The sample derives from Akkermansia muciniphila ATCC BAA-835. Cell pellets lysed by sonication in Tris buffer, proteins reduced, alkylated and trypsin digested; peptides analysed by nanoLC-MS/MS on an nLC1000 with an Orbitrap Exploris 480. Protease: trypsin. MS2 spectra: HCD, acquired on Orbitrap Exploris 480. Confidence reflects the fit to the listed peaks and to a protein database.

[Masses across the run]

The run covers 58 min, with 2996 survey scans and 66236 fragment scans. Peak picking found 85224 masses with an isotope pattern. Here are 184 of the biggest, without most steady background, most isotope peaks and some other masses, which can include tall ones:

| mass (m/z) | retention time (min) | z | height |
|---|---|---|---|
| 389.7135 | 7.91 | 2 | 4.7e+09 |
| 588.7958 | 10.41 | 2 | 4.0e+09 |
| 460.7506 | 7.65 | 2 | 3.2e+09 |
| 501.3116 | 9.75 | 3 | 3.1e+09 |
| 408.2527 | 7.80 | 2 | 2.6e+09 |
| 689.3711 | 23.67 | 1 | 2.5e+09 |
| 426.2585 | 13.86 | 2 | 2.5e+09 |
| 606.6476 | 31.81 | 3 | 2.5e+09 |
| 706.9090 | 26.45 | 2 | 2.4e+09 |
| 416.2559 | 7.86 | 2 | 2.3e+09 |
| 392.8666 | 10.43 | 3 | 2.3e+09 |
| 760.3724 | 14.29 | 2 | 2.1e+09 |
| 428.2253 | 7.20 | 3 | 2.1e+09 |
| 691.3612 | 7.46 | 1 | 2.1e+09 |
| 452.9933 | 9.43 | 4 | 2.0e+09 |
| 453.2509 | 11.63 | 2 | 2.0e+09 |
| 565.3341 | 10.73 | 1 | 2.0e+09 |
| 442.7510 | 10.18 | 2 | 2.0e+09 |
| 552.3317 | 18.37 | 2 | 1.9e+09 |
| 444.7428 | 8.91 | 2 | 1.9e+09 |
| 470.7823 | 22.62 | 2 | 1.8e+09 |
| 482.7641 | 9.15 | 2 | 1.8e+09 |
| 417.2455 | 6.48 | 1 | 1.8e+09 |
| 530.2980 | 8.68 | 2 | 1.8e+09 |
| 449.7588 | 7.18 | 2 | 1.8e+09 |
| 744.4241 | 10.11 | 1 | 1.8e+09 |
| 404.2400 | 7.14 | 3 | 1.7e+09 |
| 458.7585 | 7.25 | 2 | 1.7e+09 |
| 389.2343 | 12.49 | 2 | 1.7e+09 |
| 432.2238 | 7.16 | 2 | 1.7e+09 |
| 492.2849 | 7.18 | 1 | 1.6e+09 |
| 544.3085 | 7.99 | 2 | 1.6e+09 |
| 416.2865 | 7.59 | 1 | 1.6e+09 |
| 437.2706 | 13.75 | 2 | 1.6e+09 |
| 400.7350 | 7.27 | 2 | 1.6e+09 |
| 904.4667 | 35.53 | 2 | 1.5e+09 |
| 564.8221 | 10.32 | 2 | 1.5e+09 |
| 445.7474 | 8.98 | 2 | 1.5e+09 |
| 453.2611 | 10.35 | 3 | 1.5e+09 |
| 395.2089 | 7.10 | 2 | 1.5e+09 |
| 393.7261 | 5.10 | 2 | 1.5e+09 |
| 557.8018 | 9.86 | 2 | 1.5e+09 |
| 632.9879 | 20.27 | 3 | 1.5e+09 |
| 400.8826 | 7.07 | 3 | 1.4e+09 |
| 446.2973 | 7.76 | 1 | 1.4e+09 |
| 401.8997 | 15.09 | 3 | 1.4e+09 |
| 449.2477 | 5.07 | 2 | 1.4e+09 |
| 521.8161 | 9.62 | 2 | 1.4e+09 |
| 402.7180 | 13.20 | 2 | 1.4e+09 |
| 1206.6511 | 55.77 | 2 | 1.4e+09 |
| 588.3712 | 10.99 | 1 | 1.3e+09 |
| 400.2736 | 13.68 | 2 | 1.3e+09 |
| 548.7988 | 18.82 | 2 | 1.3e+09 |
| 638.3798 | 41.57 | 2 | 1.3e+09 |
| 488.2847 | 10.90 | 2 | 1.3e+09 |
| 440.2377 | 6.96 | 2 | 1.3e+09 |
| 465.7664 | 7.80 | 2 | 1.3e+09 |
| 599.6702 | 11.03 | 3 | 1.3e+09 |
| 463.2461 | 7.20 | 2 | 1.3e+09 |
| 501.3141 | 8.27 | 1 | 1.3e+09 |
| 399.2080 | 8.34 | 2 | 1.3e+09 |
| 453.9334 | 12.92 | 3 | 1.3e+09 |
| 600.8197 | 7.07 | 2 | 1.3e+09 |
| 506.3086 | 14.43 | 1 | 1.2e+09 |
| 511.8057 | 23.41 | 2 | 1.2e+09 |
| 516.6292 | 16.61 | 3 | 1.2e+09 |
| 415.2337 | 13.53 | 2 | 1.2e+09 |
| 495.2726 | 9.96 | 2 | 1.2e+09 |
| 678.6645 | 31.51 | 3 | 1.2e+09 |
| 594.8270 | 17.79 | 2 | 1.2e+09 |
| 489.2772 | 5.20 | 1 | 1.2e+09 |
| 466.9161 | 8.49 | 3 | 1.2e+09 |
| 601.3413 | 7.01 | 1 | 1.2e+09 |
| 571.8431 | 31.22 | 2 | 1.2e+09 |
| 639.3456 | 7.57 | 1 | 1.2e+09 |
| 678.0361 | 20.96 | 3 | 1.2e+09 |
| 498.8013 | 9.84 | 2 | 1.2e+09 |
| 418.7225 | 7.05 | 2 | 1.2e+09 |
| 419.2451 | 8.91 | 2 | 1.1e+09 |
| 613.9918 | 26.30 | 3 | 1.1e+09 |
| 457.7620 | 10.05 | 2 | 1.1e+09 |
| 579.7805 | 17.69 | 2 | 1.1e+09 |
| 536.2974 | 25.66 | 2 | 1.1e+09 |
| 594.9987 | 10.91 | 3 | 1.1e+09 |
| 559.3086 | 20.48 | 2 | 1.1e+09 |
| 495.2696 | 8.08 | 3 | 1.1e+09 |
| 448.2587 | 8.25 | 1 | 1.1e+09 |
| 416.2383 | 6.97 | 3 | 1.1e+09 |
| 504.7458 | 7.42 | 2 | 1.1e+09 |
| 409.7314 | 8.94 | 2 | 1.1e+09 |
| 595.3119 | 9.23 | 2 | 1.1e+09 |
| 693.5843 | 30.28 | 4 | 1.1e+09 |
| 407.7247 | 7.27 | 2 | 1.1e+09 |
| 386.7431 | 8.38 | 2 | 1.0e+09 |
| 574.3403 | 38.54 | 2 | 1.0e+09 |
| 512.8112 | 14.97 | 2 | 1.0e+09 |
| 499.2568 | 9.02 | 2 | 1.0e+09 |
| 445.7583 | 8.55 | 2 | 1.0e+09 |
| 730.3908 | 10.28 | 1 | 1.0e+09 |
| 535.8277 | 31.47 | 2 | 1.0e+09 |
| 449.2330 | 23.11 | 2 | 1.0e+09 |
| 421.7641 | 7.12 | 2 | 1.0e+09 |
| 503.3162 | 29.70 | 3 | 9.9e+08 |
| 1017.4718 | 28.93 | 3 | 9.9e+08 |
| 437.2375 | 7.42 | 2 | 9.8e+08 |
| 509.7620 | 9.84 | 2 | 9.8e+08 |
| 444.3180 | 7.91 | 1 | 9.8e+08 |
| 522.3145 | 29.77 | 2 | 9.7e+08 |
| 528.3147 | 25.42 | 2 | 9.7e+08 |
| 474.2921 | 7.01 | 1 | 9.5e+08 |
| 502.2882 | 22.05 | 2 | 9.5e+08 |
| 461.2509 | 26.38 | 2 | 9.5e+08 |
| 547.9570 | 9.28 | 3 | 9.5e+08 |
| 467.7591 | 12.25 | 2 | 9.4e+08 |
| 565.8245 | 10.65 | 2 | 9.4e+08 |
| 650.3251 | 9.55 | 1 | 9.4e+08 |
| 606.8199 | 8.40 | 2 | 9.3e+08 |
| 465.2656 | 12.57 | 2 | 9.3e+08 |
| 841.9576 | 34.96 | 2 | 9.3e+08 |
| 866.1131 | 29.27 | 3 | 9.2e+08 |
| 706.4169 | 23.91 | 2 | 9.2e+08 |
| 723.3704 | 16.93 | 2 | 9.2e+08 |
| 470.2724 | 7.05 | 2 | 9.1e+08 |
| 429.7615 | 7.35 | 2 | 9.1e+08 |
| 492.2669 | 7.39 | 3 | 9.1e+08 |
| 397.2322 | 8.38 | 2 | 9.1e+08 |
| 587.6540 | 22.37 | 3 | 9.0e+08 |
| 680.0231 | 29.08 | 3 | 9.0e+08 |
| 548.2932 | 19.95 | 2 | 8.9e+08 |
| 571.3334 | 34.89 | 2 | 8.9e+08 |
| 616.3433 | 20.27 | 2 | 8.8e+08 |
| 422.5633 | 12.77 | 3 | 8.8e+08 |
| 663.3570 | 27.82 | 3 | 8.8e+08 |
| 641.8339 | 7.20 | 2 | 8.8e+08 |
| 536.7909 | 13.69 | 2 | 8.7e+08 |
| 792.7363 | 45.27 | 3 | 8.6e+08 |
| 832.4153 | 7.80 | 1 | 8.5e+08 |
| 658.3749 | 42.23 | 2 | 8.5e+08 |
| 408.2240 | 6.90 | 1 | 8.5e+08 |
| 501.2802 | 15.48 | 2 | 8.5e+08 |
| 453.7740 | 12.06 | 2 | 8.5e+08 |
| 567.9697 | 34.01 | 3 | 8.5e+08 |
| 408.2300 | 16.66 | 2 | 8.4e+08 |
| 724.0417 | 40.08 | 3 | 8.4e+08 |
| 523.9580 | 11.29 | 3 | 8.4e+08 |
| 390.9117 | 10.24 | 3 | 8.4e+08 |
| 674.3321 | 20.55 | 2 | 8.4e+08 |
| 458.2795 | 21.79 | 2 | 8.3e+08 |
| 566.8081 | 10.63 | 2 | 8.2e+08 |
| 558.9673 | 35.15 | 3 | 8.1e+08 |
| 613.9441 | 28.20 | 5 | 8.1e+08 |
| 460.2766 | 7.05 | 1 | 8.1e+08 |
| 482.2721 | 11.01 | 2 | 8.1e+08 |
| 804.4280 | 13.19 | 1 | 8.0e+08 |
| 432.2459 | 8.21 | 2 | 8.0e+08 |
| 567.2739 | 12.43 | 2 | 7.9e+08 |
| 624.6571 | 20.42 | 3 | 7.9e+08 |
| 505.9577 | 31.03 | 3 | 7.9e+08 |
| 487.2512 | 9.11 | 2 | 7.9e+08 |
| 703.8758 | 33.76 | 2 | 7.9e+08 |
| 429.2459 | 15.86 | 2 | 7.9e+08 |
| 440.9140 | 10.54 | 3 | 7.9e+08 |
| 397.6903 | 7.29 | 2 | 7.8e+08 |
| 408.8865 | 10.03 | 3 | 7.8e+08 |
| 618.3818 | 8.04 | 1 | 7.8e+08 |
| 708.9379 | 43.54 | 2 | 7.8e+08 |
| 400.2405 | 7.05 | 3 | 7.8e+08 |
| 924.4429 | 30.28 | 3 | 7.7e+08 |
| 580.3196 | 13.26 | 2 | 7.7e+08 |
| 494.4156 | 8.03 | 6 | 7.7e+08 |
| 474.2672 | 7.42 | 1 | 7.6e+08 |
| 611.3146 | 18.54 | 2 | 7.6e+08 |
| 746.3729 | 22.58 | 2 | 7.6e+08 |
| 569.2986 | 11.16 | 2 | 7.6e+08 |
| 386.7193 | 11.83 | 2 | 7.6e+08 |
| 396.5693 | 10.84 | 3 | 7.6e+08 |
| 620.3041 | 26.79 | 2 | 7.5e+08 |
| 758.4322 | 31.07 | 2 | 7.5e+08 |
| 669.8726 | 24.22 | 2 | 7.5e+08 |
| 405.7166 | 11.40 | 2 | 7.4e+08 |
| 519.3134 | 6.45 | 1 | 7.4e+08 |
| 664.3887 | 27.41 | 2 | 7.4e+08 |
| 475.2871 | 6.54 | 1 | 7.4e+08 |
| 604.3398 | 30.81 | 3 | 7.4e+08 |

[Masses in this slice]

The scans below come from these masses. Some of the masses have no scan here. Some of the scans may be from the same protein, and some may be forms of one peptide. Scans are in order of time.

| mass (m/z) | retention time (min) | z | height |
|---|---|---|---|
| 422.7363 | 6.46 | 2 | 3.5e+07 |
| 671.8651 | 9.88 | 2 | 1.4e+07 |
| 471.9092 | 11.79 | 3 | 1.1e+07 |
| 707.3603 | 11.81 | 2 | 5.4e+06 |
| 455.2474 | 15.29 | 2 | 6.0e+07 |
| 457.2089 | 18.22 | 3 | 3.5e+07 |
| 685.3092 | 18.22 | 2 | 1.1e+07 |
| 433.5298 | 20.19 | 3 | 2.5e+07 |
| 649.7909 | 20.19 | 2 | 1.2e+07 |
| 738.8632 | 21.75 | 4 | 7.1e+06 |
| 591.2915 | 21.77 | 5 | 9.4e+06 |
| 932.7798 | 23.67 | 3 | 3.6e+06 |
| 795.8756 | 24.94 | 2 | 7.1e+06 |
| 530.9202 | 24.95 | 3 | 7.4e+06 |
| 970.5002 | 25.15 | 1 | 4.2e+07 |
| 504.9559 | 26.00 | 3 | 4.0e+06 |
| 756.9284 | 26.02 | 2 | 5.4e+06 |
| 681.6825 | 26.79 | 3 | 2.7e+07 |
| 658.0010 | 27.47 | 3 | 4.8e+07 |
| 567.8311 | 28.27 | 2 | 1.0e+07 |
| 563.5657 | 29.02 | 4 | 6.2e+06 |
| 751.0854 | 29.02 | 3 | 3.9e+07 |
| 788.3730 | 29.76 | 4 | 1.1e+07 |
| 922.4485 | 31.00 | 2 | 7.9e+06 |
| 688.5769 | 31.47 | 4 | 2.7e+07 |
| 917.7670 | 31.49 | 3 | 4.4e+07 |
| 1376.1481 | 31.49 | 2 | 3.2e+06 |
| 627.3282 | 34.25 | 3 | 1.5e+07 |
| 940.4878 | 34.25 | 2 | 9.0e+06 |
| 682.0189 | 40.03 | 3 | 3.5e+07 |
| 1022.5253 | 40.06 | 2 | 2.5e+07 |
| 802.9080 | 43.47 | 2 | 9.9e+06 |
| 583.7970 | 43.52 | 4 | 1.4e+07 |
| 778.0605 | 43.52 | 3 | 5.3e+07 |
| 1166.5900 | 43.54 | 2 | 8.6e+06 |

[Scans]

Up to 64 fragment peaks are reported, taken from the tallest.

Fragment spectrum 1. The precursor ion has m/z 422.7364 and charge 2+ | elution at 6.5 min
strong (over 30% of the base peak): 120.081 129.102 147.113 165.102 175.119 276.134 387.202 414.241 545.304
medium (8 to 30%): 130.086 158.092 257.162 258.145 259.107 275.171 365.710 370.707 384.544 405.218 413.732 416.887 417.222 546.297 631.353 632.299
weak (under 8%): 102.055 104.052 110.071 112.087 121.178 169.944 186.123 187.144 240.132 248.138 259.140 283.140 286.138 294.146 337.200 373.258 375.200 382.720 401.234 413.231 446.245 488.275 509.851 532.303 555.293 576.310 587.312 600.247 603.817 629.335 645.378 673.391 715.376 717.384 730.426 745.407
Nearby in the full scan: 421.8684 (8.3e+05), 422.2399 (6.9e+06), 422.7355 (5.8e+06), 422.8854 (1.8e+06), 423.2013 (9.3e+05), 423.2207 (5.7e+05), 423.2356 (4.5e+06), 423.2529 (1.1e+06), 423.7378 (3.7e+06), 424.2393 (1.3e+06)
Ions assigned: y1 = 175.119; y3 = 373.258; y4 = 488.275; y5 = 545.304; y6 = 673.391; y6(2+) = 337.200; y7 = 730.426; y7(2+) = 365.710; y1-17 = 158.092; y2-17 = 257.162; b3-17 = 283.140; p-18(2+) = 413.732; R-17 immonium = 112.087
Suggested sequence: NGKGDVVR [0.99]
Protein: alpha-L-fucosidase (Amuc_0392, B2UNB9)

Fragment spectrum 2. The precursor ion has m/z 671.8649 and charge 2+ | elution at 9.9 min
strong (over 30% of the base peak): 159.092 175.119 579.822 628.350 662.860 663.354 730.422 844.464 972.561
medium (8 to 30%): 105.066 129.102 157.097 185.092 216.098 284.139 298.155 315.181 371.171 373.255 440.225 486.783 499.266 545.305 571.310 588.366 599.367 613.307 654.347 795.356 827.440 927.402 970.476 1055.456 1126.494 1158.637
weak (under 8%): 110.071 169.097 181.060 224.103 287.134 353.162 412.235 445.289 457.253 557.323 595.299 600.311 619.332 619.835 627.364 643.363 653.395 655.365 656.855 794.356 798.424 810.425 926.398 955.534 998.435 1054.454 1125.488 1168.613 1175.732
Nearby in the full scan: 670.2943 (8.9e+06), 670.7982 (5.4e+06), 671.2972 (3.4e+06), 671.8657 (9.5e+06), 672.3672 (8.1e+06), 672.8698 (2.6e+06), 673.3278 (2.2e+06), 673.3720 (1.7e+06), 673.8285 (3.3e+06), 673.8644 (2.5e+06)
Against scan 1, the neutral mass is about 498.26 Da heavier. Recurring here: scan 1's y1, y3, y5 and y7.
Ions assigned: y1 = 175.119; y3 = 373.255; y5 = 545.305; y7 = 730.422; y8 = 844.464; y9 = 972.561; y9(2+) = 486.783; y10 = 1158.637; y10(2+) = 579.822; y11(2+) = 628.350; b2 = 185.092; b3 = 371.171; b4 = 499.266; b5 = 613.307; b7 = 798.424; b9 = 970.476; b11 = 1168.613; y8-17 = 827.440; y9-17 = 955.534; y10-17(2+) = 571.310; y11-17(2+) = 619.835; b3-18 = 353.162; b5-18 = 595.299; a2 = 157.097; p-18(2+) = 662.860; p-17(2+) = 663.354; internal PW = 284.139; internal WK = 315.181; internal PWK = 412.235; W immonium = 159.092
Suggested sequence: SPWKNGKGDVVR [0.99]
Protein: alpha-L-fucosidase (Amuc_0392, B2UNB9)

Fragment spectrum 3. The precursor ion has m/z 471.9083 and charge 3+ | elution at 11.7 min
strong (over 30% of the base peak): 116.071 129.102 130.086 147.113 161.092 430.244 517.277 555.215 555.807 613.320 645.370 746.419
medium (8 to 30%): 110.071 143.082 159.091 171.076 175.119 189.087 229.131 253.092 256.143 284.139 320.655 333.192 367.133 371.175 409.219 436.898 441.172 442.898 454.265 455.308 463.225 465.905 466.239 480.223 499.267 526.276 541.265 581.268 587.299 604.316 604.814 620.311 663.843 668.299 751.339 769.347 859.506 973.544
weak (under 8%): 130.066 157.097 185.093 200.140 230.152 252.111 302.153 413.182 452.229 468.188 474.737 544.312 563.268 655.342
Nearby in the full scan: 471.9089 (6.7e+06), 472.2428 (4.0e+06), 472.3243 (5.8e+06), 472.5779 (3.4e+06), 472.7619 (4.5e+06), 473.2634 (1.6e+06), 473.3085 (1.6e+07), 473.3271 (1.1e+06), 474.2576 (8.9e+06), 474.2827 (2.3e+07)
Ions assigned: y1 = 147.113; y2 = 333.192; y3 = 430.244; y4 = 517.277; y5 = 645.370; y6 = 746.419; y7 = 859.506; y8 = 973.544; y9(2+) = 555.807; y10(2+) = 613.320; y11(2+) = 663.843; y11(3+) = 442.898; b2 = 189.087; b4 = 441.172; b5 = 555.215; b6 = 668.299; b7 = 769.347; b10(2+) = 541.265; y1-18 = 129.102; y1-17 = 130.086; y4-18 = 499.267; y10-18(2+) = 604.316; b2-18 = 171.076; b7-18 = 751.339; a2 = 161.092; p-18(3+) = 465.905; internal SP-28 = 157.097; internal SP = 185.093; internal TK = 230.152; internal HN = 252.111; internal DH = 253.092; internal PW-28 = 256.143; internal PW = 284.139; internal DHN = 367.133; internal HNIT = 466.239; internal DHNI = 480.223; H immonium = 110.071; W immonium = 159.091; y10-18(2+) iso1 = 604.814
Suggested sequence: STDHNITKSPWK [0.99]
Protein: alpha-L-fucosidase (Amuc_0392, B2UNB9)

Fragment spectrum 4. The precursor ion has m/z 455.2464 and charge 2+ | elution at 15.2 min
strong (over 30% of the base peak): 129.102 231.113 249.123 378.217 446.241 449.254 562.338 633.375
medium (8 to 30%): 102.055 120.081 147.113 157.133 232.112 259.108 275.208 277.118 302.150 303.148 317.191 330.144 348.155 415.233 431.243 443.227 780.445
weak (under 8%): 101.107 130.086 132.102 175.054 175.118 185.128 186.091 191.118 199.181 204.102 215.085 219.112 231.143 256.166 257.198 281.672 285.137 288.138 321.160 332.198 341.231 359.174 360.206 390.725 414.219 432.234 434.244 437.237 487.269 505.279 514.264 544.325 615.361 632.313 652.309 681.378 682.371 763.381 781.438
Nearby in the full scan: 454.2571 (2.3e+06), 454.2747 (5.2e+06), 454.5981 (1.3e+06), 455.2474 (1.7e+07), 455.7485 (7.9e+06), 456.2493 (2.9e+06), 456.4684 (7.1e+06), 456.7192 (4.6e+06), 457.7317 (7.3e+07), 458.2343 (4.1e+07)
Ions assigned: y1 = 147.113; y2 = 275.208; y3 = 378.217; y4 = 449.254; y5 = 562.338; y5(2+) = 281.672; y6 = 633.375; y6(2+) = 317.191; y7 = 780.445; y7(2+) = 390.725; b2 = 277.118; b3 = 348.155; b7 = 763.381; y1-18 = 129.102; y1-17 = 130.086; y2-18 = 257.198; y3-18 = 360.206; y4-18 = 431.243; b2-18 = 259.108; b3-18 = 330.144; b4-18 = 443.227; b5-18 = 514.264; a1 = 102.055; a2 = 249.123; p-18(2+) = 446.241; internal AL-28 = 157.133; internal AC = 175.054; internal AL = 185.128; internal FA-28 = 191.118; internal FA = 219.112; internal CK = 232.112; internal ALA = 256.166; internal LAC = 288.138; internal ACK = 303.148; internal FAL = 332.198; internal ALAC = 359.174; K immonium = 101.107; F immonium = 120.081
Suggested sequence: EFALACKK [0.99]
Protein: alpha-L-fucosidase (Amuc_0392, B2UNB9)

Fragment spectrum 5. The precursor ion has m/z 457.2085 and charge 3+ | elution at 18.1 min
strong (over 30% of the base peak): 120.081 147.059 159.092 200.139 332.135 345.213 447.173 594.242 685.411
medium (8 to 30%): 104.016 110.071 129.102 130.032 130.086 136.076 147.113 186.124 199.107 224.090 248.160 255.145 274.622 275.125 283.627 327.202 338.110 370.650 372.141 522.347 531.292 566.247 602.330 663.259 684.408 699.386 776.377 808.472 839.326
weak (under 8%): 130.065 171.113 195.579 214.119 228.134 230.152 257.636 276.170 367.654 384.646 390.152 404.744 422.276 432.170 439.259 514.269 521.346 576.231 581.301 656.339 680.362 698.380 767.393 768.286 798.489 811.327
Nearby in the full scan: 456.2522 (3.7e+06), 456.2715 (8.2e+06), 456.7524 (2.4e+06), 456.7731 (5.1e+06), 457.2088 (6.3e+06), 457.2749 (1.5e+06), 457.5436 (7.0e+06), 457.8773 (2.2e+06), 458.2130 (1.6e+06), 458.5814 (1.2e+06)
Ions assigned: y1 = 147.113; y2 = 248.160; y3 = 345.213; y4 = 531.292; y5 = 602.330; y6 = 776.377; b2 = 275.125; b3 = 390.152; b3(2+) = 195.579; b4 = 447.173; b4(2+) = 224.090; b5 = 594.242; b6 = 768.286; b6(2+) = 384.646; b7 = 839.326; y1-18 = 129.102; y1-17 = 130.086; y2-18 = 230.152; y3-18 = 327.202; y4-17 = 514.269; y4-17(2+) = 257.636; b3-18 = 372.141; b5-18 = 576.231; a5 = 566.247; a7 = 811.327; internal PT-28 = 171.113; internal PT = 199.107; internal C[+71.0371]AW = 432.170; H immonium = 110.071; F immonium = 120.081; W immonium = 159.092
Suggested sequence: HHDGFC[+71.0371]AWPTK [0.90]
Protein: alpha-L-fucosidase (Amuc_0392, B2UNB9)

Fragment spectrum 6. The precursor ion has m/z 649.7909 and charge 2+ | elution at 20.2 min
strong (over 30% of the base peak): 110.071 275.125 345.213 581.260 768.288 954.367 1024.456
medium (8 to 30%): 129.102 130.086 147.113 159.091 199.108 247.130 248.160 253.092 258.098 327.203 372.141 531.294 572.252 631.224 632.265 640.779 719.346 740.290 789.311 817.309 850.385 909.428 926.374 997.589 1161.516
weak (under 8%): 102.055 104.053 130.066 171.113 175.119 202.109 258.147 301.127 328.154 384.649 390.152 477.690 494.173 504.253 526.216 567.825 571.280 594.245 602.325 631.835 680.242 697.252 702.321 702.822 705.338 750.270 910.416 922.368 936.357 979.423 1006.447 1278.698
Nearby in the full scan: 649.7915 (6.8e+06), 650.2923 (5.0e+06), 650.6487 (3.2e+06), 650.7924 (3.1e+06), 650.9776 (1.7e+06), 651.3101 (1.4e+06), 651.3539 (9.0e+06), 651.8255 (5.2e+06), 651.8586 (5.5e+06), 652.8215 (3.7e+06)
Relative to scan 5, the neutral mass is about 71.04 Da lighter. Recurring here: that scan's b2, b3, b5, y1, y2, y3, y4 and y5. Shifted by that mass: that scan's b6 to 697.252, b7 to 768.288, y6 to 705.338.
Ions assigned: y1 = 147.113; y2 = 248.160; y3 = 345.213; y4 = 531.294; y5 = 602.325; y6 = 705.338; y8 = 909.428; y9 = 1024.456; y10 = 1161.516; y10(2+) = 581.260; b2 = 275.125; b3 = 390.152; b5 = 594.245; b6 = 697.252; b7 = 768.288; b7(2+) = 384.649; b8 = 954.367; b8(2+) = 477.690; b9(2+) = 526.216; y1-18 = 129.102; y1-17 = 130.086; y3-18 = 327.203; y9-18 = 1006.447; y10-18(2+) = 572.252; b3-18 = 372.141; b7-18 = 750.270; b8-18 = 936.357; a2 = 247.130; a7 = 740.290; a8 = 926.374; p-18(2+) = 640.779; internal PT-28 = 171.113; internal PT = 199.108; internal HD = 253.092; H immonium = 110.071; W immonium = 159.091
Suggested sequence: HHDGFCAWPTK [0.99]
Protein: alpha-L-fucosidase (Amuc_0392, B2UNB9)
Probable second peptide in the scan: AANAGGVATSGLEMSQNSQR (3+, m/z 650.31): y1 = 175.119; y4 = 504.253; y6 = 719.346; y7 = 850.385; y8 = 979.423

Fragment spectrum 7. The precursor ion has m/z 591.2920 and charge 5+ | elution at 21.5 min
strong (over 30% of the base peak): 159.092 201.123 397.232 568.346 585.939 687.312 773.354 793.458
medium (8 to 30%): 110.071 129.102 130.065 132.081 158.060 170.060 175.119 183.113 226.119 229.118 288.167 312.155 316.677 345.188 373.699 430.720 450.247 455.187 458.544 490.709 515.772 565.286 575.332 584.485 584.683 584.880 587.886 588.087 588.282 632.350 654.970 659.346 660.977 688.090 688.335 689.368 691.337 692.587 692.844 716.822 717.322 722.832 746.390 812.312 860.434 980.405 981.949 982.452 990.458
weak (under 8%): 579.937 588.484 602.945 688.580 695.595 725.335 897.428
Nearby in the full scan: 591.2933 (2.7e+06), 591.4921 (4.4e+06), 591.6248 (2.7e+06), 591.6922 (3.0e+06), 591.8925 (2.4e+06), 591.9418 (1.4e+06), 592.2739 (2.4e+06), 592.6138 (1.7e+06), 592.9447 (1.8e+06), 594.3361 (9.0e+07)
Ions assigned: y1 = 175.119; y6(2+) = 288.167; y7 = 632.350; y7(2+) = 316.677; y8 = 689.368; y8(2+) = 345.188; y9 = 746.390; y9(2+) = 373.699; y10 = 860.434; y10(2+) = 430.720; y12(2+) = 515.772; y15(2+) = 659.346; b13(2+) = 725.335; b18(2+) = 990.458; b13-17(2+) = 716.822; b18-17(2+) = 981.949; p-17(5+) = 587.886; H immonium = 110.071; W immonium = 159.092; p-17(5+) iso1 = 588.087; p-17(5+) iso2 = 588.282; p-17(5+) iso3 = 588.484; b13-17(2+) iso1 = 717.322; b18-17(2+) iso1 = 982.452
Suggested sequence: WGGSEKGHVNYPHWSTVGLNGGGGGTGKR [0.90]
Protein: alpha-L-fucosidase (Amuc_0392, B2UNB9)

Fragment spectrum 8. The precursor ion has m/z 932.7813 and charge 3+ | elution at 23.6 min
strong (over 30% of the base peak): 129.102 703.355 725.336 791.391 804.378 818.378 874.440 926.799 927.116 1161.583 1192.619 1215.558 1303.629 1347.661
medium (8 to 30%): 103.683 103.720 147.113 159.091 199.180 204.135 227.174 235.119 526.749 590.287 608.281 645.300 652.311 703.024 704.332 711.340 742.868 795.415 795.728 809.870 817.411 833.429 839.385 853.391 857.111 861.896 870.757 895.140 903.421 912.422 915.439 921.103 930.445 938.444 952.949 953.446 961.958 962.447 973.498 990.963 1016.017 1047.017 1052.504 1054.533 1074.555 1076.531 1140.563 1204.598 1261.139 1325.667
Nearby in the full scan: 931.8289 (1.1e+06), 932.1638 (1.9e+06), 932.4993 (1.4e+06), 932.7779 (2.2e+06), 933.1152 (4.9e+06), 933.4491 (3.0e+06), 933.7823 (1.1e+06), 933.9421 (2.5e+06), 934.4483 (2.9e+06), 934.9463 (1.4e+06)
Compared with scan 7, this peptide measures about 156.10 Da lighter. The peaks in common include scan 7's b13(2+). Moved by the same mass, divided by the ion's charge: scan 7's b18(2+) to 912.422 (b16(2+) here), y9 to 590.287 (y8 here), y10 to 704.332 (y9 here).
Ions assigned: y1 = 147.113; y2 = 204.135; y8 = 590.287; y9 = 704.332; y10 = 817.411; y11 = 874.440; y12 = 973.498; y13 = 1074.555; y14 = 1161.583; y15 = 1347.661; y16(2+) = 742.868; y17(2+) = 791.391; y22(2+) = 1076.531; y23(2+) = 1140.563; y27(3+) = 870.757; b6 = 645.300; b8 = 839.385; b9 = 938.444; b10 = 1052.504; b10(2+) = 526.749; b11 = 1215.558; b11(2+) = 608.281; b13(2+) = 725.336; b14(2+) = 818.378; b15(2+) = 861.896; b16(2+) = 912.422; b17(2+) = 961.958; b19(2+) = 1047.017; y1-18 = 129.102; b14-17(2+) = 809.870; b15-17(2+) = 853.391; b16-18(2+) = 903.421; b17-18(2+) = 952.949; b17-17(2+) = 953.446; p-17(3+) = 927.116; internal PH = 235.119; W immonium = 159.091
Suggested sequence: WGGSEKGHVNYPHWSTVGLNGGGGGTGK [0.99]
Protein: alpha-L-fucosidase (Amuc_0392, B2UNB9)

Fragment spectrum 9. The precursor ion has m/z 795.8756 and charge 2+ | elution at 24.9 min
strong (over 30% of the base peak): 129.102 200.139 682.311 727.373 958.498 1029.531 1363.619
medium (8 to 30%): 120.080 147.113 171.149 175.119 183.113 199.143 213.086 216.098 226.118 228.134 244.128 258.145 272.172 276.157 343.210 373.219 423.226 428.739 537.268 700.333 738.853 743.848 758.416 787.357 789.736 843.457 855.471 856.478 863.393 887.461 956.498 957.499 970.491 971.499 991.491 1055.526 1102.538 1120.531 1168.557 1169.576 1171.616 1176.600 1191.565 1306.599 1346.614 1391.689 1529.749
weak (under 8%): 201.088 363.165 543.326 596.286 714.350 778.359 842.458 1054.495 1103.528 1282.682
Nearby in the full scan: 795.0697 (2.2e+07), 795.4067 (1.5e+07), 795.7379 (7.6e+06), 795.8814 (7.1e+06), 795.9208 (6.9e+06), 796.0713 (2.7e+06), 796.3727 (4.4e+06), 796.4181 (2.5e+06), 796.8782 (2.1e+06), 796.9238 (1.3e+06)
Ions assigned: y1 = 147.113; y2 = 276.157; y3 = 423.226; y4 = 537.268; y5 = 700.333; y6 = 863.393; y7 = 991.491; y8 = 1120.531; y9 = 1191.565; y9(2+) = 596.286; y10 = 1306.599; y11 = 1363.619; y11(2+) = 682.311; y12(2+) = 738.853; b2 = 228.134; b9 = 1054.495; y1-18 = 129.102; y2-18 = 258.145; y8-18 = 1102.538; a2 = 200.139; p-17(2+) = 787.357; internal AE = 201.088; F immonium = 120.080
Suggested sequence: NIGDAEKYYNFEK [0.99]
Protein: alpha-L-fucosidase (Amuc_0392, B2UNB9)
Probable second peptide in the scan: VVTNFAAESQGITPR (2+, m/z 795.42): y1 = 175.119; b2 = 199.143; y2 = 272.172; y3 = 373.219; y5 = 543.326; y7 = 758.416; y8 = 887.461; y9 = 958.498; y10 = 1029.531; y11 = 1176.600; y13 = 1391.689

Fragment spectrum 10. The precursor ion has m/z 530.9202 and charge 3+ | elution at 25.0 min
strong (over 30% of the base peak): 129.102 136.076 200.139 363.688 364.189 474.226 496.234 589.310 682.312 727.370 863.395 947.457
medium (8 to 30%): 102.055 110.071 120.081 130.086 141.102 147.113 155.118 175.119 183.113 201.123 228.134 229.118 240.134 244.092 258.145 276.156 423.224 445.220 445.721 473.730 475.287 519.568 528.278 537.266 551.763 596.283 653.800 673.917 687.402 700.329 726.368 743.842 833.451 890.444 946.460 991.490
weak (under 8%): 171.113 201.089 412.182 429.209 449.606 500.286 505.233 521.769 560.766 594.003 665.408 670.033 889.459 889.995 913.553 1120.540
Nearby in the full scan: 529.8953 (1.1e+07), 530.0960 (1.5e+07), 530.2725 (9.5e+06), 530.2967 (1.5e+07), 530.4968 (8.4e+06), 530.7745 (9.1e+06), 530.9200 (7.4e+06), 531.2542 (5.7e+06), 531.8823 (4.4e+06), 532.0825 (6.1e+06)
The same neutral mass as scan 9, in a different charge state and at about the same time. Shared peaks include that scan's y3, y4, y5, y6, y7, y8, y9(2+) and y11(2+).
Ions assigned: y1 = 147.113; y2 = 276.156; y3 = 423.224; y4 = 537.266; y5 = 700.329; y6 = 863.395; y7 = 991.490; y8 = 1120.540; y8(2+) = 560.766; y9(2+) = 596.283; y10(2+) = 653.800; y11(2+) = 682.312; b2 = 228.134; y1-18 = 129.102; y1-17 = 130.086; y2-18 = 258.145; y8-18(2+) = 551.763; a2 = 200.139; internal GDA = 244.092; E immonium = 102.055; F immonium = 120.081; Y immonium = 136.076
Suggested sequence: NIGDAEKYYNFEK [0.99]
Protein: alpha-L-fucosidase (Amuc_0392, B2UNB9)

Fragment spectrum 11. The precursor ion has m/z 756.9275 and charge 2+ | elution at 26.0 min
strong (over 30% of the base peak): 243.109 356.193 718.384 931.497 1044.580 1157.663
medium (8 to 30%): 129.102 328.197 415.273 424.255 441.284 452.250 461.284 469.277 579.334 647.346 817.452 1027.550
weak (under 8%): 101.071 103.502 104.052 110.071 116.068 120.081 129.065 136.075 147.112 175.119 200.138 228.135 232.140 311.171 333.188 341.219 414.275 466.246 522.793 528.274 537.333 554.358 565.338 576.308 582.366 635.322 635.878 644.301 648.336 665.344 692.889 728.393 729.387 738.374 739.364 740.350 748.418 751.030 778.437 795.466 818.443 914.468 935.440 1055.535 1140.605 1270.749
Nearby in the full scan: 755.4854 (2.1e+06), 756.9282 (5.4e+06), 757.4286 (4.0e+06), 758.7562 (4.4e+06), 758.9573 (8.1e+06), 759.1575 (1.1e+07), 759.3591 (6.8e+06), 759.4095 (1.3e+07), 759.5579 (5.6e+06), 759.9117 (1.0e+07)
Ions assigned: y1 = 175.119; y2 = 232.140; y3 = 333.188; y4 = 461.284; y5 = 576.308; y6 = 647.346; y7 = 718.384; y8 = 817.452; y9 = 931.497; y9(2+) = 466.246; y10 = 1044.580; y10(2+) = 522.793; y11 = 1157.663; y11(2+) = 579.334; y12 = 1270.749; y12(2+) = 635.878; b2 = 129.065; b3 = 243.109; b4 = 356.193; b5 = 469.277; b6 = 582.366; b8 = 795.466; y9-17 = 914.468; y10-17 = 1027.550; b5-17 = 452.250; b6-17 = 565.338; a2 = 101.071; a4 = 328.197; a5 = 441.284; p-17(2+) = 748.418; internal NL-28 = 200.138; internal NL = 228.135; internal NLI = 341.219
Suggested sequence: GANLILNVAADKTGR [0.99]
Protein: alpha-L-fucosidase (Amuc_0392, B2UNB9)

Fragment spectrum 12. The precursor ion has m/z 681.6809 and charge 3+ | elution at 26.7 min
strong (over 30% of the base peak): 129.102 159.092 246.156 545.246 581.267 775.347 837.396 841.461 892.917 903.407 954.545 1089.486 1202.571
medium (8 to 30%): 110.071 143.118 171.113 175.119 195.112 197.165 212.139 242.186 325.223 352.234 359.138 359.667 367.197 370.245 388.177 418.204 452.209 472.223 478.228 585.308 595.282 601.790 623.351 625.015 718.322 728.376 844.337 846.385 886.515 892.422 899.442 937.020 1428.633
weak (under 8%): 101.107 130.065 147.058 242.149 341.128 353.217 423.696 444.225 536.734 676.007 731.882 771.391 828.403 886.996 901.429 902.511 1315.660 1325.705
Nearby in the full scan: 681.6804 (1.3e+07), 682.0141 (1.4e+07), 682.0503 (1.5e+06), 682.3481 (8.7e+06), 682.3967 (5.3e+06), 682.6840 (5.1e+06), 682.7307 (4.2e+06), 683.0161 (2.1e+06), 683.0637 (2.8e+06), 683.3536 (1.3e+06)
Ions assigned: y1 = 175.119; y2 = 246.156; y4 = 418.204; y5 = 581.267; y6 = 718.322; y6(2+) = 359.667; y7 = 775.347; y7(2+) = 388.177; y8 = 846.385; y8(2+) = 423.696; y9 = 903.407; y9(2+) = 452.209; y10 = 1089.486; y10(2+) = 545.246; y11 = 1202.571; y11(2+) = 601.790; y12 = 1315.660; y15(2+) = 837.396; y16(2+) = 901.429; b2 = 242.186; b3 = 370.245; b6 = 728.376; b7 = 841.461; b8 = 954.545; b12 = 1325.705; b13(2+) = 731.882; b16(2+) = 899.442; y10-17(2+) = 536.734; y16-18(2+) = 892.422; y16-17(2+) = 892.917; b3-18 = 352.234; b3-17 = 353.217; a1 = 101.107; p-17(3+) = 676.007; internal IQ = 242.149; internal PSC[+71.0371]-18 = 341.128; internal PSC[+71.0371] = 359.138; internal PSC[+71.0371]I = 472.223; internal PSC[+71.0371]II = 585.308; internal PSC[+71.0371]IIW = 771.391; H immonium = 110.071; W immonium = 159.092
Suggested sequence: KIQPSC[+71.0371]IIWGAGHYGDAR [0.70]
Protein: alpha-L-fucosidase (Amuc_0392, B2UNB9), if the peptide is right

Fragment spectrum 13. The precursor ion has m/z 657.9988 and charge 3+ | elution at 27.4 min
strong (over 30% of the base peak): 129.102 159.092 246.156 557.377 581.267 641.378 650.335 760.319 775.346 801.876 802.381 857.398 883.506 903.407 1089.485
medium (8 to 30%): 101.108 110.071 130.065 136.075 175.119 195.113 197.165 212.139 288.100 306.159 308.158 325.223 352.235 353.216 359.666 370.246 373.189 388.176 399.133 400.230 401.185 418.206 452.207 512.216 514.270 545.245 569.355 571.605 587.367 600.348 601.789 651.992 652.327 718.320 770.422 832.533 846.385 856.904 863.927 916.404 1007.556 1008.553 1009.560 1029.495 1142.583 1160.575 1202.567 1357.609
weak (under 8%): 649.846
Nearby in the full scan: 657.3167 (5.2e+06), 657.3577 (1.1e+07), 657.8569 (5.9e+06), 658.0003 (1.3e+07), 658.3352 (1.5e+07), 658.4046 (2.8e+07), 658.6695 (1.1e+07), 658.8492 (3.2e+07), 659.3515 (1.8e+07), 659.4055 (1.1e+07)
Ions assigned: y1 = 175.119; y2 = 246.156; y4 = 418.206; y5 = 581.267; y6 = 718.320; y6(2+) = 359.666; y7 = 775.346; y7(2+) = 388.176; y8 = 846.385; y9 = 903.407; y9(2+) = 452.207; y10 = 1089.485; y10(2+) = 545.245; y11 = 1202.567; y11(2+) = 601.789; y15(2+) = 801.876; b3 = 370.246; b7 = 770.422; b8 = 883.506; b16(2+) = 863.927; y16-18(2+) = 856.904; y16-17(2+) = 857.398; b3-18 = 352.235; b3-17 = 353.216; a1 = 101.108; p-18(3+) = 651.992; p-17(3+) = 652.327; internal PSC = 288.100; internal PSCI = 401.185; internal PSCII = 514.270; H immonium = 110.071; Y immonium = 136.075; W immonium = 159.092; y15(2+) iso1 = 802.381
Suggested sequence: KIQPSCIIWGAGHYGDAR [0.99]
Protein: alpha-L-fucosidase (Amuc_0392, B2UNB9)

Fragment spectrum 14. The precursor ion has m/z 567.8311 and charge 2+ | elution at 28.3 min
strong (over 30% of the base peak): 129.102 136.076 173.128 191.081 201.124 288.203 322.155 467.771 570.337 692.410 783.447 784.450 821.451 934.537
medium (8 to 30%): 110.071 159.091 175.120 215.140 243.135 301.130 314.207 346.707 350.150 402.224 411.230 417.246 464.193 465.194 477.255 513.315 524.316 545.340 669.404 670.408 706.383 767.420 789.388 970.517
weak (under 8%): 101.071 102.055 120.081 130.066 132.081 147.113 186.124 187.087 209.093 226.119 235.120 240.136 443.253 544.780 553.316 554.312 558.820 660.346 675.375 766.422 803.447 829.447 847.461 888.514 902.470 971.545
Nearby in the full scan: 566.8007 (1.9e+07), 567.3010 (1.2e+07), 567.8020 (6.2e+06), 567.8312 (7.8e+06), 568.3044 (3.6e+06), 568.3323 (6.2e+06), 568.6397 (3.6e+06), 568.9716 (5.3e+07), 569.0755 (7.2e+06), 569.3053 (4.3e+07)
Ions assigned: y1 = 175.120; y2 = 288.203; y3 = 417.246; y4 = 545.340; y5 = 692.410; y5(2+) = 346.707; y6 = 821.451; y6(2+) = 411.230; y7 = 934.537; y7(2+) = 467.771; y8(2+) = 524.316; b2 = 201.124; b3 = 314.207; b4 = 443.253; b7 = 847.461; y5-17 = 675.375; y6-18 = 803.447; y6-18(2+) = 402.224; b7-18 = 829.447; a2 = 173.128; p-18(2+) = 558.820; internal LE-28 = 215.140; internal LE = 243.135; E immonium = 102.055; F immonium = 120.081
Suggested sequence: SLLEFKELR [0.99]
Protein: alpha-L-fucosidase (Amuc_0392, B2UNB9)
Probable second peptide in the scan: YWNVGPQLR (2+, m/z 566.80): b2 = 350.150; b3 = 464.193; y4 = 513.315; y5 = 570.337; y6 = 669.404; y7 = 783.447

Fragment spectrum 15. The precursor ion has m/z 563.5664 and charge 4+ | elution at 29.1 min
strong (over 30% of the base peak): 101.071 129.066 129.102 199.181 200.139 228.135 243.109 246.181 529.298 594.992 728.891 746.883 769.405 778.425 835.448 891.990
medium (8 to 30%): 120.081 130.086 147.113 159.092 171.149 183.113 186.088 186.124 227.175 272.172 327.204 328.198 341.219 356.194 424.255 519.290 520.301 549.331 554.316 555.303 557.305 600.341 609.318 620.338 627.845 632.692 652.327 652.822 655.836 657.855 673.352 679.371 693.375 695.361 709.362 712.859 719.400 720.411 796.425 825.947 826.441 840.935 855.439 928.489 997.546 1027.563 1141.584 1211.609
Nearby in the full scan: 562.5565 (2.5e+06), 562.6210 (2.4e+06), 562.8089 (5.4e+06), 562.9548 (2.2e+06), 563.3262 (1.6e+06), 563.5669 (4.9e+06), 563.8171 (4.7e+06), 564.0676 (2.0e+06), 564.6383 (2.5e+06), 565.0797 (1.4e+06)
Compared with scan 11, the neutral mass is about 738.40 Da heavier. Recurring here: scan 11's b2, b3 and b4. Shifted by that mass, divided by the ion's charge: that scan's y9(2+) to 835.448 (y16(2+) here), y10(2+) to 891.990 (y17(2+) here).
Ions assigned: y1 = 147.113; y2 = 246.181; y5 = 529.298; y11(2+) = 600.341; y12(2+) = 657.855; y13(2+) = 693.375; y14(2+) = 728.891; y15(2+) = 778.425; y15(3+) = 519.290; y16(2+) = 835.448; y16(3+) = 557.305; y17(2+) = 891.990; y17(3+) = 594.992; y18(3+) = 632.692; b2 = 129.066; b3 = 243.109; b4 = 356.194; y1-18 = 129.102; y1-17 = 130.086; y16-18(2+) = 826.441; b7-17 = 679.371; a2 = 101.071; a4 = 328.198; internal AN = 186.088; internal LI-28 = 199.181; internal NL-28 = 200.139; internal LI = 227.175; internal NL = 228.135; internal LNV = 327.204; internal NLI = 341.219
Suggested sequence: GANLILNVAADKTGRLDPADVK [0.99]
Protein: alpha-L-fucosidase (Amuc_0392, B2UNB9)

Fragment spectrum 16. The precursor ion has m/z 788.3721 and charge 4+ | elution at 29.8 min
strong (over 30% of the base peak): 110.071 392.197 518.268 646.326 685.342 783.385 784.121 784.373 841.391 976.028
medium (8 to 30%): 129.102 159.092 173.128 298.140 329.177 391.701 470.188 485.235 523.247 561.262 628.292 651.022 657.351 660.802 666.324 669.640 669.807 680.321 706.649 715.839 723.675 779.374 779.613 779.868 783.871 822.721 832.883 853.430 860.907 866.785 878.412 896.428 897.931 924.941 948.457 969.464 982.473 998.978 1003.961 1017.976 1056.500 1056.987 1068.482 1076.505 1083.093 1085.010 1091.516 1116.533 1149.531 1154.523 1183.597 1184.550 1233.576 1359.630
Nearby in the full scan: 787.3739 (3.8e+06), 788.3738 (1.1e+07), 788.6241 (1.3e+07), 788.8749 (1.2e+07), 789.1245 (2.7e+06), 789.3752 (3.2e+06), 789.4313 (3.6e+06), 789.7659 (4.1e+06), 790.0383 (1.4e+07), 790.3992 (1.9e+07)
Ions assigned: y5 = 518.268; y6 = 646.326; y7 = 783.385; y7(2+) = 392.197; y8 = 969.464; y8(2+) = 485.235; y9 = 1116.533; y11 = 1359.630; y11(2+) = 680.321; y12(2+) = 715.839; y13(2+) = 784.373; y13(3+) = 523.247; y14(2+) = 841.391; y14(3+) = 561.262; y15(2+) = 897.931; y16(2+) = 948.457; y17(2+) = 998.978; y17(3+) = 666.324; y18(2+) = 1056.500; y19(2+) = 1085.010; y19(3+) = 723.675; y20(2+) = 1149.531; y22(2+) = 1233.576; y22(3+) = 822.721; b6 = 685.342; b7(2+) = 391.701; b8 = 853.430; b9 = 982.473; b11 = 1154.523; b12(2+) = 628.292; b16(2+) = 860.907; b17(2+) = 896.428; b18(2+) = 924.941; b19(2+) = 1017.976; b20(2+) = 1091.516; b21(2+) = 1184.550; b23(3+) = 878.412; y14-17(2+) = 832.883; y19-17(2+) = 1076.505; b13-18(2+) = 669.807; a6 = 657.351; p-18(4+) = 783.871; p-17(4+) = 784.121; internal PAE = 298.140; internal PAEGD = 470.188; H immonium = 110.071; W immonium = 159.092
Suggested sequence: GGERWVPAEGDTTINHAGWFWHQGQASR [0.99]
Protein: alpha-L-fucosidase (Amuc_0392, B2UNB9)

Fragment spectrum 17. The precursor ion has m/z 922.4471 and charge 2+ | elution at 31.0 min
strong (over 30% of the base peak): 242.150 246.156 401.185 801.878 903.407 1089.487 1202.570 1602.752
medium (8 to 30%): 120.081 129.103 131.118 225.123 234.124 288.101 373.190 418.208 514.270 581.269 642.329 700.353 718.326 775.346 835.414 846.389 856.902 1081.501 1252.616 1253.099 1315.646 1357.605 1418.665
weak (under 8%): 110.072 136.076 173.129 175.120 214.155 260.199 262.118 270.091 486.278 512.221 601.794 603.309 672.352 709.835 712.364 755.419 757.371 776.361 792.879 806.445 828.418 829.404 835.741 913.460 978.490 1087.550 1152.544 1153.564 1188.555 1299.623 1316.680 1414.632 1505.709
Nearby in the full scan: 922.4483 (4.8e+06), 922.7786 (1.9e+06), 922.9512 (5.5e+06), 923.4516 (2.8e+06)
Compared with scan 13, this peptide measures about 128.09 Da lighter. The peaks in common include that scan's y6, y7, y8, y9, y10, y11, y11(2+) and y15(2+). Shifted by that mass: scan 13's b3 to 242.150 (b2 here), b7 to 642.329 (b6 here), b8 to 755.419 (b7 here).
Ions assigned: y1 = 175.120; y2 = 246.156; y4 = 418.208; y5 = 581.269; y6 = 718.326; y7 = 775.346; y8 = 846.389; y9 = 903.407; y10 = 1089.487; y11 = 1202.570; y11(2+) = 601.794; y12 = 1315.646; y13 = 1418.665; y13(2+) = 709.835; y14 = 1505.709; y15 = 1602.752; y15(2+) = 801.878; b2 = 242.150; b6 = 642.329; b7 = 755.419; y15-18(2+) = 792.879; y16-18(2+) = 856.902; b2-17 = 225.123; b5-17 = 512.221; a2 = 214.155; internal PSC-18 = 270.091; internal PSC = 288.101; internal PSCI = 401.185; internal PSCII = 514.270; internal PSCIIW = 700.353; H immonium = 110.072; Y immonium = 136.076
Suggested sequence: IQPSCIIWGAGHYGDAR [0.99]
Protein: alpha-L-fucosidase (Amuc_0392, B2UNB9)

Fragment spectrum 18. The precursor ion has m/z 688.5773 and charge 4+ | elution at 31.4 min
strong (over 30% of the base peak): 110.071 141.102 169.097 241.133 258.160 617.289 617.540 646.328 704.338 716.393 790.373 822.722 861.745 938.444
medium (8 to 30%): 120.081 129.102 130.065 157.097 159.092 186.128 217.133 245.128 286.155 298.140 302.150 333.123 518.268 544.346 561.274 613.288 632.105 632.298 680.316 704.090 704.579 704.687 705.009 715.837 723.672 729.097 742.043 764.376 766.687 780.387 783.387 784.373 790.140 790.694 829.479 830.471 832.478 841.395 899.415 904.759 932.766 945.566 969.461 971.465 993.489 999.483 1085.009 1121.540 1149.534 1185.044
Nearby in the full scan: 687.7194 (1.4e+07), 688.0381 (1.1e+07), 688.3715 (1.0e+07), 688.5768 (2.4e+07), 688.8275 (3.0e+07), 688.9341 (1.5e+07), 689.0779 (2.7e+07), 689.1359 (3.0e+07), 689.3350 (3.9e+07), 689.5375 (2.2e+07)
Relative to scan 16, the neutral mass is about 399.18 Da lighter. Recurring here: scan 16's y11(2+), y12(2+), y13(2+), y14(2+), y19(2+), y19(3+), y20(2+) and y22(3+). Shifted by that mass: that scan's b6 to 286.155 (b2 here).
Ions assigned: y5 = 518.268; y6 = 646.328; y7 = 783.387; y8 = 969.461; y11(2+) = 680.316; y12(2+) = 715.837; y13(2+) = 784.373; y14(2+) = 841.395; y19(2+) = 1085.009; y19(3+) = 723.672; y20(2+) = 1149.534; y20(3+) = 766.687; y21(2+) = 1185.044; y21(3+) = 790.373; y22(3+) = 822.722; y22(4+) = 617.289; b2 = 286.155; y2-17 = 245.128; a2 = 258.160; internal PAE = 298.140; H immonium = 110.071; F immonium = 120.081; W immonium = 159.092; y22(4+) iso1 = 617.540
Suggested sequence: WVPAEGDTTINHAGWFWHQGQASR [0.99]
Protein: alpha-L-fucosidase (Amuc_0392, B2UNB9)
Probable second peptide in the scan: YFRPAEVEQLLGDPTKAK (3+, m/z 688.04): y5 = 544.346; y7 = 716.393; b6 = 764.376; y8 = 829.479

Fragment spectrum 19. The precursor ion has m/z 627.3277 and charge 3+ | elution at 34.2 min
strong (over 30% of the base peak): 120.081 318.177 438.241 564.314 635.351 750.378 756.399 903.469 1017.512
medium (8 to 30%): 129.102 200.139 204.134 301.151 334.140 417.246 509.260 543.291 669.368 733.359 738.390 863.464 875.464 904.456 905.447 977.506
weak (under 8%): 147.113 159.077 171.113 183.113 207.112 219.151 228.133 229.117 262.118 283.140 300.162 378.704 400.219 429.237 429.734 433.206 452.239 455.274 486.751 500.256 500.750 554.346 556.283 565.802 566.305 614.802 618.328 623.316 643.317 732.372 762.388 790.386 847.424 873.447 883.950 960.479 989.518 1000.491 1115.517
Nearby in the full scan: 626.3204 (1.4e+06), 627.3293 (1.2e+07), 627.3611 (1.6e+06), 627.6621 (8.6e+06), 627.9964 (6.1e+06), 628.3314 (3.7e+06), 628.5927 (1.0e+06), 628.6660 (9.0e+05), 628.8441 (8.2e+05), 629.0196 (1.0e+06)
Ions assigned: y1 = 147.113; y2 = 204.134; y3 = 318.177; y4 = 417.246; y5 = 564.314; y6 = 635.351; y7 = 750.378; y8 = 863.464; y9 = 977.506; y16(2+) = 883.950; b2 = 171.113; b4 = 455.274; b5 = 554.346; b6 = 669.368; b7 = 756.399; b7(2+) = 378.704; b8 = 903.469; b8(2+) = 452.239; b9 = 1017.512; b9(2+) = 509.260; b10(2+) = 565.802; b11(2+) = 623.316; b13(2+) = 732.372; y1-18 = 129.102; y3-17 = 301.151; y4-17 = 400.219; y6-17 = 618.328; y7-17 = 733.359; y9-17 = 960.479; b7-18 = 738.390; b9-17 = 1000.491; b9-18(2+) = 500.256; b9-17(2+) = 500.750; b11-17(2+) = 614.802; a9 = 989.518; internal NI-28 = 200.139; internal NI = 228.133; internal ID = 229.117; internal FN = 262.118; internal DAF = 334.140; internal DAFV = 433.206; F immonium = 120.081; b10(2+) iso1 = 566.305
Suggested sequence: LGQRVDSFNIDAFVNGK [0.99]
Protein: alpha-L-fucosidase (Amuc_0392, B2UNB9)

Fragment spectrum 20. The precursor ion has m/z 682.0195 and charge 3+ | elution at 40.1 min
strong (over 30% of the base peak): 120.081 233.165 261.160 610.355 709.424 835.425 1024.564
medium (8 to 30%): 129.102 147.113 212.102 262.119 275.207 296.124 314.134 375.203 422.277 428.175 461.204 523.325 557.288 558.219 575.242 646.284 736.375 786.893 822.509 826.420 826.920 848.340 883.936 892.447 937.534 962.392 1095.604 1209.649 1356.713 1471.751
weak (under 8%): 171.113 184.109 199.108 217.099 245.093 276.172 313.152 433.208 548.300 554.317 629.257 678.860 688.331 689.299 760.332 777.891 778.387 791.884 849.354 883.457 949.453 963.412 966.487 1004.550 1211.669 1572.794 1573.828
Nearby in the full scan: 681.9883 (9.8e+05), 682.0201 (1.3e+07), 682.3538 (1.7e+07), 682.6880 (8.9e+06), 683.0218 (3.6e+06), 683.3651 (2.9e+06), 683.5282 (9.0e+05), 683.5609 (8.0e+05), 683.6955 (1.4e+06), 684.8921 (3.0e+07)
Ions assigned: y1 = 147.113; y2 = 275.207; y3 = 422.277; y4 = 523.325; y5 = 610.355; y6 = 709.424; y7 = 822.509; y8 = 937.534; y9 = 1024.564; y10 = 1095.604; y10(2+) = 548.300; y11 = 1209.649; y12 = 1356.713; y12(2+) = 678.860; y13 = 1471.751; y13(2+) = 736.375; y14 = 1572.794; y14(2+) = 786.893; y15(2+) = 835.425; y15(3+) = 557.288; y16(2+) = 892.447; b2 = 261.160; b3 = 375.203; b6 = 688.331; y1-18 = 129.102; y14-18(2+) = 777.891; y14-17(2+) = 778.387; y15-18(2+) = 826.420; y15-17(2+) = 826.920; y16-17(2+) = 883.936; a2 = 233.165; internal PT-28 = 171.113; internal NP-28 = 184.109; internal PT = 199.108; internal NP = 212.102; internal FN = 262.119; internal FK = 276.172; internal PTD-18 = 296.124; internal NPT = 313.152; internal PTD = 314.134; internal NPTD = 428.175; internal PTDF = 461.204; internal PTDFN = 575.242; internal PTDFNA = 646.284; F immonium = 120.081
Suggested sequence: IFNPTDFNASDIVSTFKK [0.99]
Protein: alpha-L-fucosidase (Amuc_0392, B2UNB9)

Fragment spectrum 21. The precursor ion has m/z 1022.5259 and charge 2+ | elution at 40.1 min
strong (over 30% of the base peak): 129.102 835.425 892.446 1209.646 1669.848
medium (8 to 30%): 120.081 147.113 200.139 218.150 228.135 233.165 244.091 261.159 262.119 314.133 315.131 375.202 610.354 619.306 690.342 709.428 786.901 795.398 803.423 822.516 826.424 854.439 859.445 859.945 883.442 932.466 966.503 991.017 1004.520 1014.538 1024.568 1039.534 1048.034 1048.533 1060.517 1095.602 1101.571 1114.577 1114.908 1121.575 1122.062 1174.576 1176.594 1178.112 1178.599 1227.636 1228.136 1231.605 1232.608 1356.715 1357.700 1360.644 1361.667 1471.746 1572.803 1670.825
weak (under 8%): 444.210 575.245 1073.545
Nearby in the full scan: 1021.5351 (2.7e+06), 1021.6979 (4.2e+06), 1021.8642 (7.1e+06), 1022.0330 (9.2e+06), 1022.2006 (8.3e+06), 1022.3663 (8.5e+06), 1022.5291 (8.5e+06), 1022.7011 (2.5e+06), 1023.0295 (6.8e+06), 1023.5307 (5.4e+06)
Same neutral mass as scan 20, at another charge and at about the same time. Recurring here: scan 20's y10, y11, y12, y13, y14, y14(2+), y15(2+) and y16(2+).
Ions assigned: y1 = 147.113; y5 = 610.354; y6 = 709.428; y7 = 822.516; y9 = 1024.568; y10 = 1095.602; y11 = 1209.646; y12 = 1356.715; y13 = 1471.746; y14 = 1572.803; y14(2+) = 786.901; y15 = 1669.848; y15(2+) = 835.425; y16(2+) = 892.446; b2 = 261.159; b3 = 375.202; y1-18 = 129.102; y15-18(2+) = 826.424; y16-18(2+) = 883.442; a2 = 233.165; internal FN = 262.119; internal PTD = 314.133; internal PTDFN = 575.245; F immonium = 120.081
Suggested sequence: IFNPTDFNASDIVSTFKK [0.99]
Protein: alpha-L-fucosidase (Amuc_0392, B2UNB9)

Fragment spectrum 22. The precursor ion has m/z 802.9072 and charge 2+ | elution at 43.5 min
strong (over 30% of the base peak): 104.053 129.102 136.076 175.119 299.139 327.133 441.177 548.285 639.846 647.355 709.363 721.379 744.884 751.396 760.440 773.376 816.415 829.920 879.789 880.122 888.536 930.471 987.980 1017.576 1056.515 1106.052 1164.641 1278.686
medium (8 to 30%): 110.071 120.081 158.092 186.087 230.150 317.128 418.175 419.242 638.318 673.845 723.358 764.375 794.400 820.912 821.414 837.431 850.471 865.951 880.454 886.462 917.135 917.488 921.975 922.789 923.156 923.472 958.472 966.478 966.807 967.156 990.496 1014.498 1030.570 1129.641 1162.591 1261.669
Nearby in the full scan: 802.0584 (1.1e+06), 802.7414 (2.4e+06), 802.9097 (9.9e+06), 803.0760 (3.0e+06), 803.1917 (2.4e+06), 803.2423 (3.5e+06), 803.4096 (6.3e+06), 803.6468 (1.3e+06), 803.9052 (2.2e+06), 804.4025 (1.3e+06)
Ions assigned: y1 = 175.119; y3 = 419.242; y4 = 548.285; y5 = 647.355; y6 = 760.440; y7 = 888.536; y8 = 1017.576; y9 = 1164.641; y10 = 1278.686; y10(2+) = 639.846; y11(2+) = 721.379; b2 = 327.133; b3 = 441.177; b7 = 958.472; y1-17 = 158.092; y10-17 = 1261.669; a2 = 299.139; a7 = 930.471; p-17(2+) = 794.400; M immonium = 104.053; F immonium = 120.081; Y immonium = 136.076
Suggested sequence: YYNFEKIVEMIR [0.90]
Protein: alpha-L-fucosidase (Amuc_0392, B2UNB9)

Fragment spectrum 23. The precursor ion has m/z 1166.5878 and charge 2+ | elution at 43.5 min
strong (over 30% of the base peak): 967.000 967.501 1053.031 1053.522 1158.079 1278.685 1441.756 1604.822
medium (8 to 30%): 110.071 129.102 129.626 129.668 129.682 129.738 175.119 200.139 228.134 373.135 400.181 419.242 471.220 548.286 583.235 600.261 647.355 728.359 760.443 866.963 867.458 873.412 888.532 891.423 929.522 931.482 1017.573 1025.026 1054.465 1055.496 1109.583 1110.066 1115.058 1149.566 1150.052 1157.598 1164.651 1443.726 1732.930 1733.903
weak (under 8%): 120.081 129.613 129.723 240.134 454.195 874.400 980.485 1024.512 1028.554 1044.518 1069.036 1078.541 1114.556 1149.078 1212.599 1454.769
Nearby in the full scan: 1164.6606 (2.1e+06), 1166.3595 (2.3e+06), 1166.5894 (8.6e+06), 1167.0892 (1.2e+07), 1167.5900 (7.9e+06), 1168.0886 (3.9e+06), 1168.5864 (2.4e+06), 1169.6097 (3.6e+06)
Against scan 22, this peptide measures about 727.36 Da heavier. Recurring here: that scan's y3, y4, y5, y6, y7, y8, y9 and y10.
Ions assigned: y1 = 175.119; y3 = 419.242; y4 = 548.286; y5 = 647.355; y6 = 760.443; y7 = 888.532; y8 = 1017.573; y9 = 1164.651; y10 = 1278.685; y11 = 1441.756; y12 = 1604.822; y13 = 1732.930; y13(2+) = 866.963; y14(2+) = 931.482; y15(2+) = 967.000; y16(2+) = 1024.512; y17(2+) = 1053.031; y18(2+) = 1109.583; b2 = 228.134; b4 = 400.181; b5 = 471.220; b6 = 600.261; b7 = 728.359; b8 = 891.423; b9 = 1054.465; y17-17(2+) = 1044.518; b5-17 = 454.195; b6-17 = 583.235; b8-18 = 873.412; b8-17 = 874.400; a2 = 200.139; p-18(2+) = 1157.598; p-17(2+) = 1158.079; internal GDAE = 373.135; F immonium = 120.081; y13(2+) iso1 = 867.458; y15(2+) iso1 = 967.501
Suggested sequence: NIGDAEKYYNFEKIVEMIR [0.99]
Protein: alpha-L-fucosidase (Amuc_0392, B2UNB9)

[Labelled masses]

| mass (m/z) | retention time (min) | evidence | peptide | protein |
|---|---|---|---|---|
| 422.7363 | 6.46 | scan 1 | NGKGDVVR | alpha-L-fucosidase (B2UNB9) |
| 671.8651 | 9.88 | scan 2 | SPWKNGKGDVVR | alpha-L-fucosidase (B2UNB9) |
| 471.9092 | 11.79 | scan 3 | STDHNITKSPWK | alpha-L-fucosidase (B2UNB9) |
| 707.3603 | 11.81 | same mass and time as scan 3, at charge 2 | STDHNITKSPWK | alpha-L-fucosidase (B2UNB9) |
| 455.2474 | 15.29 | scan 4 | EFALACKK | alpha-L-fucosidase (B2UNB9) |
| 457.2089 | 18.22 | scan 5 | HHDGFC[+71.0371]AWPTK | alpha-L-fucosidase (B2UNB9) |
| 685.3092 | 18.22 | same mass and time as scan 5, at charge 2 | HHDGFC[+71.0371]AWPTK | alpha-L-fucosidase (B2UNB9) |
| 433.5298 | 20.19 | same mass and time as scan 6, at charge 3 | HHDGFCAWPTK | alpha-L-fucosidase (B2UNB9) |
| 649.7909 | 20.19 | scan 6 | HHDGFCAWPTK | alpha-L-fucosidase (B2UNB9) |
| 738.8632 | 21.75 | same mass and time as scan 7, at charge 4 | WGGSEKGHVNYPHWSTVGLNGGGGGTGKR | alpha-L-fucosidase (B2UNB9) |
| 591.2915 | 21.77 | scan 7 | WGGSEKGHVNYPHWSTVGLNGGGGGTGKR | alpha-L-fucosidase (B2UNB9) |
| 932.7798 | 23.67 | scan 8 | WGGSEKGHVNYPHWSTVGLNGGGGGTGK | alpha-L-fucosidase (B2UNB9) |
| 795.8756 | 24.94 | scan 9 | NIGDAEKYYNFEK | alpha-L-fucosidase (B2UNB9) |
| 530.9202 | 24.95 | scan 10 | NIGDAEKYYNFEK | alpha-L-fucosidase (B2UNB9) |
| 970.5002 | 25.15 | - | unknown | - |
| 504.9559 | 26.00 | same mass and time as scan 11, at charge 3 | GANLILNVAADKTGR | alpha-L-fucosidase (B2UNB9) |
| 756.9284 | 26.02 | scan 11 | GANLILNVAADKTGR | alpha-L-fucosidase (B2UNB9) |
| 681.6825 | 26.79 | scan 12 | KIQPSC[+71.0371]IIWGAGHYGDAR (uncertain) | alpha-L-fucosidase (B2UNB9), if the peptide is right |
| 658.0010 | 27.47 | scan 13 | KIQPSCIIWGAGHYGDAR | alpha-L-fucosidase (B2UNB9) |
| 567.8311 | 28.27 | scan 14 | SLLEFKELR | alpha-L-fucosidase (B2UNB9) |
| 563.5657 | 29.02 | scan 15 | GANLILNVAADKTGRLDPADVK | alpha-L-fucosidase (B2UNB9) |
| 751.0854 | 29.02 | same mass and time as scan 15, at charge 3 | GANLILNVAADKTGRLDPADVK | alpha-L-fucosidase (B2UNB9) |
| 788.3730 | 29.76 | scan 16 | GGERWVPAEGDTTINHAGWFWHQGQASR | alpha-L-fucosidase (B2UNB9) |
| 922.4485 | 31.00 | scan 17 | IQPSCIIWGAGHYGDAR | alpha-L-fucosidase (B2UNB9) |
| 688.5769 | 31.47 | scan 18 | WVPAEGDTTINHAGWFWHQGQASR | alpha-L-fucosidase (B2UNB9) |
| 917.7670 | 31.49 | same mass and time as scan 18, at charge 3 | WVPAEGDTTINHAGWFWHQGQASR | alpha-L-fucosidase (B2UNB9) |
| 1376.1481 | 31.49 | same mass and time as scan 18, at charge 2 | WVPAEGDTTINHAGWFWHQGQASR | alpha-L-fucosidase (B2UNB9) |
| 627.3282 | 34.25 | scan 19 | LGQRVDSFNIDAFVNGK | alpha-L-fucosidase (B2UNB9) |
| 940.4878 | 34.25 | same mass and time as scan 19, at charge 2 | LGQRVDSFNIDAFVNGK | alpha-L-fucosidase (B2UNB9) |
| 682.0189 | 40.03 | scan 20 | IFNPTDFNASDIVSTFKK | alpha-L-fucosidase (B2UNB9) |
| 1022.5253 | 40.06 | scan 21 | IFNPTDFNASDIVSTFKK | alpha-L-fucosidase (B2UNB9) |
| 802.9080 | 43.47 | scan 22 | YYNFEKIVEMIR | alpha-L-fucosidase (B2UNB9) |
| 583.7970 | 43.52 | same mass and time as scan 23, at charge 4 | NIGDAEKYYNFEKIVEMIR | alpha-L-fucosidase (B2UNB9) |
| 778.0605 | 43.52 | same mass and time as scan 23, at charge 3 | NIGDAEKYYNFEKIVEMIR | alpha-L-fucosidase (B2UNB9) |
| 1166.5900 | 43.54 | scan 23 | NIGDAEKYYNFEKIVEMIR | alpha-L-fucosidase (B2UNB9) |

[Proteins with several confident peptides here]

- Scans 1, 2, 3, 4, 5, 6, 7, 8, 9, 10, 11, 13, 14, 15, 16, 17, 18, 19, 20, 21, 22 and 23: 19 peptides of alpha-L-fucosidase (Amuc_0392, B2UNB9). These scans cover residues 87-104, 116-154, 219-312, 330-360 and 432-448 of its 709 residues. Scan 12 may belong here too.